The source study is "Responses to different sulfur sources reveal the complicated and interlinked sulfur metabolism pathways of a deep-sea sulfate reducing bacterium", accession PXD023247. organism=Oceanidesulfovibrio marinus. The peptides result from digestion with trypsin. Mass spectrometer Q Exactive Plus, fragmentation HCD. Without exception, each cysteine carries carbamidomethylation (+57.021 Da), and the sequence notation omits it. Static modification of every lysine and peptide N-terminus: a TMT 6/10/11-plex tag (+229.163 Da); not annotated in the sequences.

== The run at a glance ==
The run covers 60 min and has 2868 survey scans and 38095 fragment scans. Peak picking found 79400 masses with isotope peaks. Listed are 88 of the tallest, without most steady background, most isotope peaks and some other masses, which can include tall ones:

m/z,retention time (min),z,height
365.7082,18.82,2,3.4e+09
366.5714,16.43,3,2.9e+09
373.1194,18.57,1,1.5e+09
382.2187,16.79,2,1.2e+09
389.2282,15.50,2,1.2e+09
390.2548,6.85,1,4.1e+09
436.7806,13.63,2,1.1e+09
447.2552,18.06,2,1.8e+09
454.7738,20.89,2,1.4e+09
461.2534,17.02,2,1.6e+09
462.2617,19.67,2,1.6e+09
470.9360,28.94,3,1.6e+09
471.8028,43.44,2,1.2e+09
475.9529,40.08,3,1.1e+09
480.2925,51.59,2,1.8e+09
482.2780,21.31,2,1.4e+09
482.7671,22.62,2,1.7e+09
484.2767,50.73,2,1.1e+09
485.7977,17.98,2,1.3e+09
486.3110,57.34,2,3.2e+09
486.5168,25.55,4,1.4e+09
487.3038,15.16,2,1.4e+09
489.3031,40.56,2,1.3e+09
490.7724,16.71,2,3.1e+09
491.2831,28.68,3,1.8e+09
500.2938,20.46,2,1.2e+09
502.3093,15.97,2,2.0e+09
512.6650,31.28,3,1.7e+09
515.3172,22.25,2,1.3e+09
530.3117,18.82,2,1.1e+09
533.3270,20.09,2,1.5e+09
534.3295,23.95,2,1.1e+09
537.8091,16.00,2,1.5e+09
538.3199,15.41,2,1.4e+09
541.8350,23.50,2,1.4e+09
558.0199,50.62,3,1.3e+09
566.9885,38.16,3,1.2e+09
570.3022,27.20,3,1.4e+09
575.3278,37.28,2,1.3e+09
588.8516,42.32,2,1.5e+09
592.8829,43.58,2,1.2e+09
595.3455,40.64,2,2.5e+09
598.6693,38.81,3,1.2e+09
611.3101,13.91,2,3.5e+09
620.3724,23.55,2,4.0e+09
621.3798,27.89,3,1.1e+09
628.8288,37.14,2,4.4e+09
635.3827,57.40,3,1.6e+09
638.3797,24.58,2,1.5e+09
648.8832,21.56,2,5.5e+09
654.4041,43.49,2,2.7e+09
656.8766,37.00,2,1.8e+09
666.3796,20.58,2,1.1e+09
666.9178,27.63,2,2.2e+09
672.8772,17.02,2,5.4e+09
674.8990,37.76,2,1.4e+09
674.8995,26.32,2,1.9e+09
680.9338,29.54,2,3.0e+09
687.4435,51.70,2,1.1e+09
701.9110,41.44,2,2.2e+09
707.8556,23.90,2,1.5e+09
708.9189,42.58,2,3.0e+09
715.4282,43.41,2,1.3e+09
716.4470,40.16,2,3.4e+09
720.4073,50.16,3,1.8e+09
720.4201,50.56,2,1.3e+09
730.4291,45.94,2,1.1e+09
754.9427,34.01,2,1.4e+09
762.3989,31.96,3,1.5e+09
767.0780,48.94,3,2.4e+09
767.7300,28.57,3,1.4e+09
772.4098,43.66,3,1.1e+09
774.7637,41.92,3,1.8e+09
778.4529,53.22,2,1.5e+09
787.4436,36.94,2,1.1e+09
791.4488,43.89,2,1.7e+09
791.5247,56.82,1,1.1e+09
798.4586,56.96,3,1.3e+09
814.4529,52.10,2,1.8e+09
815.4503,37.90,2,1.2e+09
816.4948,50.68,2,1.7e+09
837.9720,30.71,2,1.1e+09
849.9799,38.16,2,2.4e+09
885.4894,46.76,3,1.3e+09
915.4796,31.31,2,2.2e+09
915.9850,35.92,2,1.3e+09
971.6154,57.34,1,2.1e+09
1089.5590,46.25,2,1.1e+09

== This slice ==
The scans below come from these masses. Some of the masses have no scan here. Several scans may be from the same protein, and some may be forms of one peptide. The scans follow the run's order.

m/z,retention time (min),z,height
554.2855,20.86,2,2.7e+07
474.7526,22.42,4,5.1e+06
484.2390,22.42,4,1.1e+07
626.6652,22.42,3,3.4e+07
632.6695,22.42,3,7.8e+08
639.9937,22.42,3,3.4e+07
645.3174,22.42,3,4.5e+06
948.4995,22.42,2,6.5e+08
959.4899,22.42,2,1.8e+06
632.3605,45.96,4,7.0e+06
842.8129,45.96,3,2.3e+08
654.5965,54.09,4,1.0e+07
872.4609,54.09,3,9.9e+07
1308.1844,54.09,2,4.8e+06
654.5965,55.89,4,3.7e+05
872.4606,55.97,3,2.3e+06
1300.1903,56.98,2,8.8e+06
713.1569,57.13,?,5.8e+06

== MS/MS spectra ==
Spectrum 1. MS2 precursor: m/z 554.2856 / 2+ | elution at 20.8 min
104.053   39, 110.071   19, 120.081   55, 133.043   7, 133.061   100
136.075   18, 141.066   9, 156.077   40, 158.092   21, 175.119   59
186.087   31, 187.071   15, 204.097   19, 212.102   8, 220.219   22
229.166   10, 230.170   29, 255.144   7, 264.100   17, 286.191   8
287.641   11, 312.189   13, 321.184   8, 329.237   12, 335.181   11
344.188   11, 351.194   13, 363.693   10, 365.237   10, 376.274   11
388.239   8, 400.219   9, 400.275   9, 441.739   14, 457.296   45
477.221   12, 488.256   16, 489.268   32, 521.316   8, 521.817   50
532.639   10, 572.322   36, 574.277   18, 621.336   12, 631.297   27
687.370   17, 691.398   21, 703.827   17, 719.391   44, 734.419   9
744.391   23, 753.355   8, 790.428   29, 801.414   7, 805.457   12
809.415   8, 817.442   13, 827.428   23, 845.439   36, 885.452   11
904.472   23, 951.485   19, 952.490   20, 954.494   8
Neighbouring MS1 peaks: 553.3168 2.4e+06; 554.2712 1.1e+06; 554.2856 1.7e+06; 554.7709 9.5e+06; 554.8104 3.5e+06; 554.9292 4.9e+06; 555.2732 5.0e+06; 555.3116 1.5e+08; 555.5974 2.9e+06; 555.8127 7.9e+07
Rank 1: TGPSFANAN (confidence 0.99)
From: ABC transporter substrate-binding protein (DQK91_19555, A0A6P1ZEQ2)
Assignments:
- 120.081: imm F
- 133.061: y1
- 186.087: y2-H2O
- 187.071: y2-NH3
- 204.097: y2
- 230.170: intact tag
- 388.239: b2
- 457.296: a3
- 572.322: b4
- 691.398: a5
- 719.391: b5
- 790.428: b6
- 904.472: b7

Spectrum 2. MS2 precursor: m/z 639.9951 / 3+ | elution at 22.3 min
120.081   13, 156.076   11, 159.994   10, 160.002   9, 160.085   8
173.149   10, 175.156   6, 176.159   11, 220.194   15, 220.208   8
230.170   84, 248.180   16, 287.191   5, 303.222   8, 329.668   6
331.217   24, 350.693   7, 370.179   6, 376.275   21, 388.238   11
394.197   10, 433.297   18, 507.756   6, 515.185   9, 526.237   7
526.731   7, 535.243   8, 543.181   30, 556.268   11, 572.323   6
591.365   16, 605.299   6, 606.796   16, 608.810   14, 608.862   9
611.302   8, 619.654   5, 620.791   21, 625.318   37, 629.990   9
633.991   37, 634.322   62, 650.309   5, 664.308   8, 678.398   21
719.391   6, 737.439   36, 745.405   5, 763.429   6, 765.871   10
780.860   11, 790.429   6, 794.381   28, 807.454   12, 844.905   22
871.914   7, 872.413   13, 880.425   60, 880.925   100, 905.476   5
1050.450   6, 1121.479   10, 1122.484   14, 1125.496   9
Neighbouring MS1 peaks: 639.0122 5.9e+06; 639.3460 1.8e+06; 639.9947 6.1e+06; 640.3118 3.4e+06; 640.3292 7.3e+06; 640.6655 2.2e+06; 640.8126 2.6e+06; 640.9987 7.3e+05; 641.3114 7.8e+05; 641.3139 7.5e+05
Against scan 1, the neutral mass is about 810.41 Da heavier. Recurring here: that scan's b2, b4, b5 and b6.
Rank 1: TGPSFANANESGTGK + a sodium ion in place of a proton (+21.982 Da) (site open) (confidence 0.90)
From: ABC transporter substrate-binding protein (DQK91_19555, A0A6P1ZEQ2)
Assignments:
- 120.081: imm F
- 230.170: intact tag
- 303.222: a1
- 331.217: b1
- 376.275: y1
- 388.238: b2
- 433.297: y2
- 507.756: y8++
- 572.323: b4
- 591.365: y4
- 633.991: precursor-H2O+++
- 634.322: precursor-NH3+++
- 678.398: y5
- 719.391: b5
- 765.871: y13++
- 790.429: b6
- 794.381: y14++

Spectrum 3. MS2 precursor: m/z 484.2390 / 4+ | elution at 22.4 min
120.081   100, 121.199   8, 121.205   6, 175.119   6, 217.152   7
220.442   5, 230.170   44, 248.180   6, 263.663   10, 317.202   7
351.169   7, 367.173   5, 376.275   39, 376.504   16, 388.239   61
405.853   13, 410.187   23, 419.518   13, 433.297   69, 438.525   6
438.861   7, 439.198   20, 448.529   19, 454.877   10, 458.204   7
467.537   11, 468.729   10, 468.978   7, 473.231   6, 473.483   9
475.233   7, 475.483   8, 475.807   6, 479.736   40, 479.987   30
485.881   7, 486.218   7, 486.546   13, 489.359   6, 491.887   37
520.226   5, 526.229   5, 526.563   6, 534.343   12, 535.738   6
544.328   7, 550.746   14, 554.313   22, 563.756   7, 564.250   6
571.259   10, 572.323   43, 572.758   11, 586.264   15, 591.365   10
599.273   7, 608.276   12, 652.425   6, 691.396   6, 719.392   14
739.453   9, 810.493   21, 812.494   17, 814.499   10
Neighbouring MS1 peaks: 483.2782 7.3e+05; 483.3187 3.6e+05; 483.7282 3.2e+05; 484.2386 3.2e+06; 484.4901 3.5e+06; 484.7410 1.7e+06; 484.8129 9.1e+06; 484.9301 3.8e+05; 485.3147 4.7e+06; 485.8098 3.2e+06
Compared with scan 2, the neutral mass is about 15.96 Da heavier. Shared peaks include scan 2's b2, b4, b5, y1, y2 and y4.
Rank 1: TGPSFANANESGTGK with a calcium ion in place of two protons (+37.947 Da) (unlocalised) (confidence 0.90)
From: ABC transporter substrate-binding protein (DQK91_19555, A0A6P1ZEQ2)
Assignments:
- 120.081: imm F
- 217.152: y2++
- 230.170: intact tag
- 376.275: y1
- 388.239: b2
- 433.297: y2
- 479.736: precursor-H2O++++
- 479.987: precursor-H2O++++ 13C
- 534.343: y3
- 544.328: a4
- 554.313: b4-H2O
- 563.756: y9-H2O++
- 564.250: y9-NH3++
- 572.323: b4
- 572.758: y9++
- 591.365: y4
- 599.273: y10-H2O++
- 608.276: y10++
- 691.396: a5
- 719.392: b5

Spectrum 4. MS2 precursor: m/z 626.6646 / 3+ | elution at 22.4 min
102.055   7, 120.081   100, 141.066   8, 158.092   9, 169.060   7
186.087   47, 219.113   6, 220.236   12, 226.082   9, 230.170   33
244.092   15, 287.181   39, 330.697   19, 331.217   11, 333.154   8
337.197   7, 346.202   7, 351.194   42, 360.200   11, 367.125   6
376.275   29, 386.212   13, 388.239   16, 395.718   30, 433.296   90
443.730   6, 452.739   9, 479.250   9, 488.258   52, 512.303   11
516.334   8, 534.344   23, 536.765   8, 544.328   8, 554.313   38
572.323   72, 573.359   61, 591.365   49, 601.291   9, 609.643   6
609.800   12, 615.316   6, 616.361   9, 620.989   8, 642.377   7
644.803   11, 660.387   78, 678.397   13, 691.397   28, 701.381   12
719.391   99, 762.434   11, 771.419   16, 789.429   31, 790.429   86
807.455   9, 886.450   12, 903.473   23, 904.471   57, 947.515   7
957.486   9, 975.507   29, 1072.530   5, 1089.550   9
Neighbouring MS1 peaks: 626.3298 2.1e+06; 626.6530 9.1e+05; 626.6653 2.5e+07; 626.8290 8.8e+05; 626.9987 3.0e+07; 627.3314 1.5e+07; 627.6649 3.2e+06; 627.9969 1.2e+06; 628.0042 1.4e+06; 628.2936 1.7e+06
Rank 1: not identified

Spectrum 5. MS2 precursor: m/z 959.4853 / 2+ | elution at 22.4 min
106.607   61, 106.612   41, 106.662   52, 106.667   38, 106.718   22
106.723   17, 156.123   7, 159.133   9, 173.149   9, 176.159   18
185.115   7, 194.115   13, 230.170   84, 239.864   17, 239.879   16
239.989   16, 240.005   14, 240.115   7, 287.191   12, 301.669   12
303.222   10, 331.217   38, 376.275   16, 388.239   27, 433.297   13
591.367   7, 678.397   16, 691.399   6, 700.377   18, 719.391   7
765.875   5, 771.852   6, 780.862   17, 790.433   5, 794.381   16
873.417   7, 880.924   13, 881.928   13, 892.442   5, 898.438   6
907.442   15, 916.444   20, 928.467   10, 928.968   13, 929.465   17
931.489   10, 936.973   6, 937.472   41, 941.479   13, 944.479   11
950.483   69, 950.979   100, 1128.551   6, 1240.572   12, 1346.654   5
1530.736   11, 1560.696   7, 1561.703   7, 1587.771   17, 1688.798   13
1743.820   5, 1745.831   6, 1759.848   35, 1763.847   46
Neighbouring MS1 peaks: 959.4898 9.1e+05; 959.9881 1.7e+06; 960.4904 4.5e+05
Same neutral mass as scan 2, in a different charge state and at about the same time. Shared peaks include scan 2's b5, b6, y1, y2, y4, y5, y13++ and y14++.
Rank 1: TGPSFANANESGTGK with a sodium ion in place of a proton (+21.982 Da); the site is not settled (confidence 0.90)
From: ABC transporter substrate-binding protein (DQK91_19555, A0A6P1ZEQ2)
Assignments:
- 230.170: intact tag
- 303.222: a1
- 331.217: b1
- 376.275: y1
- 388.239: b2
- 433.297: y2
- 591.367: y4
- 678.397: y5
- 691.399: a5
- 719.391: b5
- 765.875: y13++
- 790.433: b6
- 794.381: y14++
- 950.483: precursor-H2O++
- 950.979: precursor-NH3++
- 1128.551: y9
- 1240.572: b10
- 1346.654: y11
- 1530.736: y13
- 1587.771: y14

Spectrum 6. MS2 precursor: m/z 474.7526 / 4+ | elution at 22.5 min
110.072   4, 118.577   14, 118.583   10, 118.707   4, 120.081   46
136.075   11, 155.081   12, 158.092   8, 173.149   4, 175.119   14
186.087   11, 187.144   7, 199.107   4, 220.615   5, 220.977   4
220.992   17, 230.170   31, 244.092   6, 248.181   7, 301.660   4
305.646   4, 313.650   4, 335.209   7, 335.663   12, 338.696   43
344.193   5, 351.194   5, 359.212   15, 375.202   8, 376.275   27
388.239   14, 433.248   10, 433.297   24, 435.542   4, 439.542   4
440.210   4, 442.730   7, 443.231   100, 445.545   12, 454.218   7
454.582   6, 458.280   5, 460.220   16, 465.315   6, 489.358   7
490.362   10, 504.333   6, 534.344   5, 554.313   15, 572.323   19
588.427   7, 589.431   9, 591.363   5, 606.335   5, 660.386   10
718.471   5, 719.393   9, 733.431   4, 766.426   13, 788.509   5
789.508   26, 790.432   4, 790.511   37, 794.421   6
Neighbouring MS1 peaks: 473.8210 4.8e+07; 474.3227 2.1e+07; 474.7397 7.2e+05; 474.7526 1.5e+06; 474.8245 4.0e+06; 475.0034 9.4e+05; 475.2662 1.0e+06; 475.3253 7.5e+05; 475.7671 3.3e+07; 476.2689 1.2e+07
Compared with scan 5, the neutral mass is about 21.97 Da lighter. Shared peaks include that scan's b2, b5, b6, y1, y2 and y4.
Rank 1: TGPSFANANESGTGK (confidence 0.99)
From: ABC transporter substrate-binding protein (DQK91_19555, A0A6P1ZEQ2)
Assignments:
- 120.081: imm F
- 230.170: intact tag
- 376.275: y1
- 388.239: b2
- 433.297: y2
- 534.344: y3
- 554.313: b4-H2O
- 572.323: b4
- 591.363: y4
- 660.386: y5-H2O
- 719.393: b5
- 790.432: b6

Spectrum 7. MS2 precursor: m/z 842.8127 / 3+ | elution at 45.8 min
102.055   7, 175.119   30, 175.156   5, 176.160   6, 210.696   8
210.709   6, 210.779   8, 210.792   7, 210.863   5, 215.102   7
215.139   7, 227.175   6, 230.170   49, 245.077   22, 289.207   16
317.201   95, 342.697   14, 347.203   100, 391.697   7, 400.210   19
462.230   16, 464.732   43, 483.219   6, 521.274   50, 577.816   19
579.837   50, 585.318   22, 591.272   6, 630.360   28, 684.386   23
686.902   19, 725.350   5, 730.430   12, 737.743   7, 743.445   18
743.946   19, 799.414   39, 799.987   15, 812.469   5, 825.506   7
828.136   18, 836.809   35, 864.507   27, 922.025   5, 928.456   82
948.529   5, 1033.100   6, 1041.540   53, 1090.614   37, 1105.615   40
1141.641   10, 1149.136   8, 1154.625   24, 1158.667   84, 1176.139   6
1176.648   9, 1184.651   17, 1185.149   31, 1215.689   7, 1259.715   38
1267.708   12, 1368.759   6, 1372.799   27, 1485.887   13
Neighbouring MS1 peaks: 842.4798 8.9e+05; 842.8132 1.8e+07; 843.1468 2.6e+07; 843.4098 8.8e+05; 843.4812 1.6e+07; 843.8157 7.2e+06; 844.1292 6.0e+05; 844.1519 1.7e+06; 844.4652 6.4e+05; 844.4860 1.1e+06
Rank 1: SPGNVDEIILTPIKEDATR (confidence 0.99)
From: ABC transporter substrate-binding protein (DQK91_19555, A0A6P1ZEQ2)
Assignments:
- 102.055: imm E
- 175.119: y1
- 215.102: int VD
- 215.139: int LT
- 227.175: int II
- 230.170: intact tag
- 245.077: int DE
- 289.207: a1
- 317.201: b1
- 347.203: y3
- 462.230: y4
- 483.219: int PGNVD
- 579.837: y8++
- 585.318: b4
- 591.272: y5
- 630.360: y9++
- 684.386: b5
- 686.902: y10++
- 743.445: y11++
- 743.946: y11++ 13C
- 799.414: b6
- 799.987: y12++
- 812.469: int PIKED
- 836.809: precursor-H2O+++
- 864.507: y13++
- 922.025: y14++
- 928.456: b7
- 948.529: y6
- 1033.100: b15++
- 1041.540: b8
- 1090.614: b16++
- 1105.615: y18++
- 1141.641: y8-NH3
- 1154.625: b9
- 1158.667: y8
- 1176.648: b18++
- 1259.715: y9
- 1267.708: b10
- 1368.759: b11
- 1372.799: y10
- 1485.887: y11

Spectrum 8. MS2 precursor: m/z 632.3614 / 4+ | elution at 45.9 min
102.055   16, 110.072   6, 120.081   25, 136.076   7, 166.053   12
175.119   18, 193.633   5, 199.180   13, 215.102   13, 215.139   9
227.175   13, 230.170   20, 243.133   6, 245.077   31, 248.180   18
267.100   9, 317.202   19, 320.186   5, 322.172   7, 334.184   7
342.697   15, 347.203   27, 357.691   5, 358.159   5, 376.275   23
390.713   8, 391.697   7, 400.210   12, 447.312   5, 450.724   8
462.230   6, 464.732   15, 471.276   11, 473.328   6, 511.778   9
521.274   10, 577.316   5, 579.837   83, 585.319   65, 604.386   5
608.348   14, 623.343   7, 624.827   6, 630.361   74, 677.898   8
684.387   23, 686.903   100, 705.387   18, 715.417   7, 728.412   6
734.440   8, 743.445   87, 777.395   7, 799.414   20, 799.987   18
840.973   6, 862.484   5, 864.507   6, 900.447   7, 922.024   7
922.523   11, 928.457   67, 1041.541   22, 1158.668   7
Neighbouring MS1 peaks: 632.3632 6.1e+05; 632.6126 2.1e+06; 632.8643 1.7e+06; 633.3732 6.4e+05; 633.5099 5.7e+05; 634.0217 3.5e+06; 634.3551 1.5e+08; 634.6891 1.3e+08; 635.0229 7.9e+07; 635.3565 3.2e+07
The same neutral mass as scan 7, in a different charge state and at about the same time. The peaks in common include that scan's y8, y8++, y9++, y10++, y11++, y12++, y13++ and y14++.
Rank 1: SPGNVDEIILTPIKEDATR (confidence 0.99)
From: ABC transporter substrate-binding protein (DQK91_19555, A0A6P1ZEQ2)
Assignments:
- 102.055: imm E
- 175.119: y1
- 199.180: int II-CO
- 215.102: int VD
- 215.139: int LT
- 227.175: int II
- 230.170: intact tag
- 243.133: int EI
- 245.077: int DE
- 317.202: b1
- 347.203: y3
- 358.159: int DEI
- 462.230: y4
- 471.276: b3
- 579.837: y8++
- 585.319: b4
- 630.361: y9++
- 677.898: y10-H2O++
- 684.387: b5
- 686.903: y10++
- 715.417: int IKED
- 734.440: y11-H2O++
- 743.445: y11++
- 799.414: b6
- 799.987: y12++
- 864.507: y13++
- 922.024: y14++
- 922.523: y14++ 13C
- 928.457: b7
- 1041.541: b8
- 1158.668: y8

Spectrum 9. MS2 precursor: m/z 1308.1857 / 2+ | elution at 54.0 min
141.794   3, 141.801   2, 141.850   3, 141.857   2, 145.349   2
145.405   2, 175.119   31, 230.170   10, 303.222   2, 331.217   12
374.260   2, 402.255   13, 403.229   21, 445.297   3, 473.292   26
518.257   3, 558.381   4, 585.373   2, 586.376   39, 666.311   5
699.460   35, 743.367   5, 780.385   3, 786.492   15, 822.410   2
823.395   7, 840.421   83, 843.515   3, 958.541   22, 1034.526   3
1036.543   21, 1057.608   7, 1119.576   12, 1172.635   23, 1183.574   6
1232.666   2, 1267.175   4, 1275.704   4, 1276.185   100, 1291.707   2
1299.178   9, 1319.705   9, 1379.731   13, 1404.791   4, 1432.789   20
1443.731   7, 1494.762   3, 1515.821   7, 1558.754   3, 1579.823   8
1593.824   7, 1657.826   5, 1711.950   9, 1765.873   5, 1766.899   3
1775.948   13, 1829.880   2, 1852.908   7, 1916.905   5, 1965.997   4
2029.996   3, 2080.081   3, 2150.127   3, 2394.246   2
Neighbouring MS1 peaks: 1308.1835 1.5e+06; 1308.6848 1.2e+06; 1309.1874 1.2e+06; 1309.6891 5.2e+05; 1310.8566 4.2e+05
Rank 1: TAALLSGDVDFIM[+15.9949]PVPPQDLDR (confidence 0.99)
From: ABC transporter substrate-binding protein (DQK91_19555, A0A6P1ZEQ2)
Assignments:
- 175.119: y1
- 230.170: intact tag
- 303.222: a1
- 331.217: b1
- 374.260: a2
- 402.255: b2
- 403.229: y3
- 445.297: a3
- 473.292: b3
- 518.257: y4
- 558.381: a4
- 586.376: b4
- 666.311: int PPQDLD
- 699.460: b5
- 743.367: y6
- 786.492: b6
- 822.410: y7-H2O
- 823.395: y7-NH3
- 840.421: y7
- 843.515: b7
- 958.541: b8
- 1036.543: y9
- 1057.608: b9
- 1119.576: y10-CH4SO
- 1172.635: b10
- 1183.574: y10
- 1232.666: y11-CH4SO
- 1276.185: precursor-CH4SO++
- 1291.707: a11
- 1299.178: precursor-H2O++
- 1319.705: b11
- 1379.731: y12-CH4SO
- 1404.791: a12
- 1432.789: b12
- 1443.731: y12
- 1494.762: y13-CH4SO
- 1515.821: b13-CH4SO
- 1558.754: y13
- 1579.823: b13
- 1593.824: y14-CH4SO
- 1657.826: y14
- 1711.950: b15-CH4SO
- 1765.873: y16-CH4SO
- 1775.948: b15
- 1829.880: y16
- 1852.908: y17-CH4SO
- 1916.905: y17
- 1965.997: y18-CH4SO
- 2029.996: y18
- 2080.081: b18-H2O

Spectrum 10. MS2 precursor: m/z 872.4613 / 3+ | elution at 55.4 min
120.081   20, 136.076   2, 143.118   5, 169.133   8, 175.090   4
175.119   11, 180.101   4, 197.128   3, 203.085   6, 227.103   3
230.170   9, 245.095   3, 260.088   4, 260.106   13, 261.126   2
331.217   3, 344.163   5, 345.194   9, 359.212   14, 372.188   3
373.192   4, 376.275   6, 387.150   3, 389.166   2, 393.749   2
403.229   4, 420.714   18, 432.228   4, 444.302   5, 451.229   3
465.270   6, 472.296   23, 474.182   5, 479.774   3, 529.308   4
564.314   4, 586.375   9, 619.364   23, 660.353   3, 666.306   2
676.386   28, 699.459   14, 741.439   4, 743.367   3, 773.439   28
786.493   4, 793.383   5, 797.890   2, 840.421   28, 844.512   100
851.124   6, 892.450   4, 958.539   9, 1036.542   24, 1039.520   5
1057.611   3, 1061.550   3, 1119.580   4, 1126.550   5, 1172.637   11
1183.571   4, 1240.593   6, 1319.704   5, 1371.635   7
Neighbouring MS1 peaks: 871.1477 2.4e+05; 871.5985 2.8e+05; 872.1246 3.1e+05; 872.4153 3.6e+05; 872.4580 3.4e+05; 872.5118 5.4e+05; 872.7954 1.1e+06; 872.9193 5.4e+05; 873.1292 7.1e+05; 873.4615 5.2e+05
The same neutral mass as scan 9, in a different charge state. Shared peaks include that scan's b10, b11, y1, y3, y6, y7, y9 and y10.
Rank 1: TAALLSGDVDFIM[+15.9949]PVPPQDLDR (confidence 0.99)
From: ABC transporter substrate-binding protein (DQK91_19555, A0A6P1ZEQ2)
Assignments:
- 120.081: imm F
- 175.119: y1
- 230.170: intact tag
- 260.088: int SGD
- 331.217: b1
- 344.163: int M[+15.9949]PV
- 372.188: y6++
- 387.150: int GDVD
- 403.229: y3
- 420.714: y7++
- 586.375: b4
- 666.306: int PPQDLD
- 699.459: b5
- 743.367: y6
- 786.493: b6
- 840.421: y7
- 851.124: precursor-CH4SO+++
- 958.539: b8
- 1036.542: y9
- 1057.611: b9
- 1119.580: y10-CH4SO
- 1172.637: b10
- 1183.571: y10
- 1319.704: b11

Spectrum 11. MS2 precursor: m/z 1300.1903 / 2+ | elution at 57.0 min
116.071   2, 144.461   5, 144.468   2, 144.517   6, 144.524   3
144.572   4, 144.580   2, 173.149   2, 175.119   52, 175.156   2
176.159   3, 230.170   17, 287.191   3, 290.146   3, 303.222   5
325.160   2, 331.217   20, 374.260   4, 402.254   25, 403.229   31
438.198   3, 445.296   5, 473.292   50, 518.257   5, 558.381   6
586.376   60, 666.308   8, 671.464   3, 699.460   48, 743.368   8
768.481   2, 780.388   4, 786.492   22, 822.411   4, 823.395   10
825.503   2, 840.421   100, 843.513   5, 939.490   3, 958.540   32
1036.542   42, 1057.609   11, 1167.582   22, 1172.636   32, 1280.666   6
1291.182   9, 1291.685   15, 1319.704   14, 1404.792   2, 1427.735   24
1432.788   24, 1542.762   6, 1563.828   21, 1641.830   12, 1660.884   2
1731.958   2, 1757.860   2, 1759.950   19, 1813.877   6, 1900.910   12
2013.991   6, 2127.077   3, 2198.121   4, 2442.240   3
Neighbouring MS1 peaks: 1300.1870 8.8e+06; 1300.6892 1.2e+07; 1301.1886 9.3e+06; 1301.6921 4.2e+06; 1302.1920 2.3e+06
Relative to scan 9, the neutral mass is about 15.99 Da lighter. The peaks in common include that scan's b11, b12, y1, y3, y4, y6, y7 and y9. Shifted by that mass: scan 9's b13 to 1563.828, b15 to 1759.950, y10 to 1167.582, y12 to 1427.735, y13 to 1542.762.
Rank 1: TAALLSGDVDFIMPVPPQDLDR (confidence 0.99)
From: ABC transporter substrate-binding protein (DQK91_19555, A0A6P1ZEQ2)
Assignments:
- 175.119: y1
- 230.170: intact tag
- 290.146: y2
- 303.222: a1
- 331.217: b1
- 374.260: a2
- 402.254: b2
- 403.229: y3
- 438.198: int PPQD
- 445.296: a3
- 473.292: b3
- 518.257: y4
- 558.381: a4
- 586.376: b4
- 666.308: int PPQDLD
- 671.464: a5
- 699.460: b5
- 743.368: y6
- 768.481: b6-H2O
- 786.492: b6
- 822.411: y7-H2O
- 823.395: y7-NH3
- 825.503: b7-H2O
- 840.421: y7
- 843.513: b7
- 939.490: y8
- 958.540: b8
- 1036.542: y9
- 1057.609: b9
- 1167.582: y10
- 1172.636: b10
- 1280.666: y11
- 1291.182: precursor-H2O++
- 1291.685: precursor-H2O++ 13C
- 1319.704: b11
- 1404.792: a12
- 1427.735: y12
- 1432.788: b12
- 1542.762: y13
- 1563.828: b13
- 1641.830: y14
- 1660.884: b14
- 1731.958: a15
- 1759.950: b15
- 1813.877: y16
- 1900.910: y17
- 2013.991: y18
- 2127.077: y19
- 2198.121: y20

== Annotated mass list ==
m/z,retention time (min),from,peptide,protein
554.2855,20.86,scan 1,TGPSFANAN,ABC transporter substrate-binding protein (A0A6P1ZEQ2)
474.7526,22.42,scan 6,TGPSFANANESGTGK,ABC transporter substrate-binding protein (A0A6P1ZEQ2)
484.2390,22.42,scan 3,TGPSFANANESGTGK with a calcium ion in place of two protons (+37.947 Da); the site is not settled,ABC transporter substrate-binding protein (A0A6P1ZEQ2)
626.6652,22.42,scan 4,unassigned,-
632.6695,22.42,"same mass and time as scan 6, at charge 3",TGPSFANANESGTGK,ABC transporter substrate-binding protein (A0A6P1ZEQ2)
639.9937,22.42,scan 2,"TGPSFANANESGTGK, carrying a sodium ion in place of a proton (+21.982 Da) at an undetermined site",ABC transporter substrate-binding protein (A0A6P1ZEQ2)
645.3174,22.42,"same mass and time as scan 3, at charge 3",TGPSFANANESGTGK + a calcium ion in place of two protons (+37.947 Da) (site open),ABC transporter substrate-binding protein (A0A6P1ZEQ2)
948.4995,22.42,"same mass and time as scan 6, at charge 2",TGPSFANANESGTGK,ABC transporter substrate-binding protein (A0A6P1ZEQ2)
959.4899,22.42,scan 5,"TGPSFANANESGTGK plus a sodium ion in place of a proton (+21.982 Da), site not determined",ABC transporter substrate-binding protein (A0A6P1ZEQ2)
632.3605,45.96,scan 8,SPGNVDEIILTPIKEDATR,ABC transporter substrate-binding protein (A0A6P1ZEQ2)
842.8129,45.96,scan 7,SPGNVDEIILTPIKEDATR,ABC transporter substrate-binding protein (A0A6P1ZEQ2)
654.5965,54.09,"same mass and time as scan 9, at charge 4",TAALLSGDVDFIM[+15.9949]PVPPQDLDR,ABC transporter substrate-binding protein (A0A6P1ZEQ2)
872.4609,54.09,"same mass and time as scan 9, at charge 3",TAALLSGDVDFIM[+15.9949]PVPPQDLDR,ABC transporter substrate-binding protein (A0A6P1ZEQ2)
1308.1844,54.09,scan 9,TAALLSGDVDFIM[+15.9949]PVPPQDLDR,ABC transporter substrate-binding protein (A0A6P1ZEQ2)
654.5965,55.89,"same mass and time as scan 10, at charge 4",TAALLSGDVDFIM[+15.9949]PVPPQDLDR,ABC transporter substrate-binding protein (A0A6P1ZEQ2)
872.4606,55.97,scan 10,TAALLSGDVDFIM[+15.9949]PVPPQDLDR,ABC transporter substrate-binding protein (A0A6P1ZEQ2)
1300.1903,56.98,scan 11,TAALLSGDVDFIMPVPPQDLDR,ABC transporter substrate-binding protein (A0A6P1ZEQ2)
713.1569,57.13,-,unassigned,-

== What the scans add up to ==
- Scans 1, 2, 3, 5, 6, 7, 8, 9, 10 and 11: 4 peptides of ABC transporter substrate-binding protein (DQK91_19555, A0A6P1ZEQ2). These scans cover residues 176-190 and 215-255 of its 516 residues.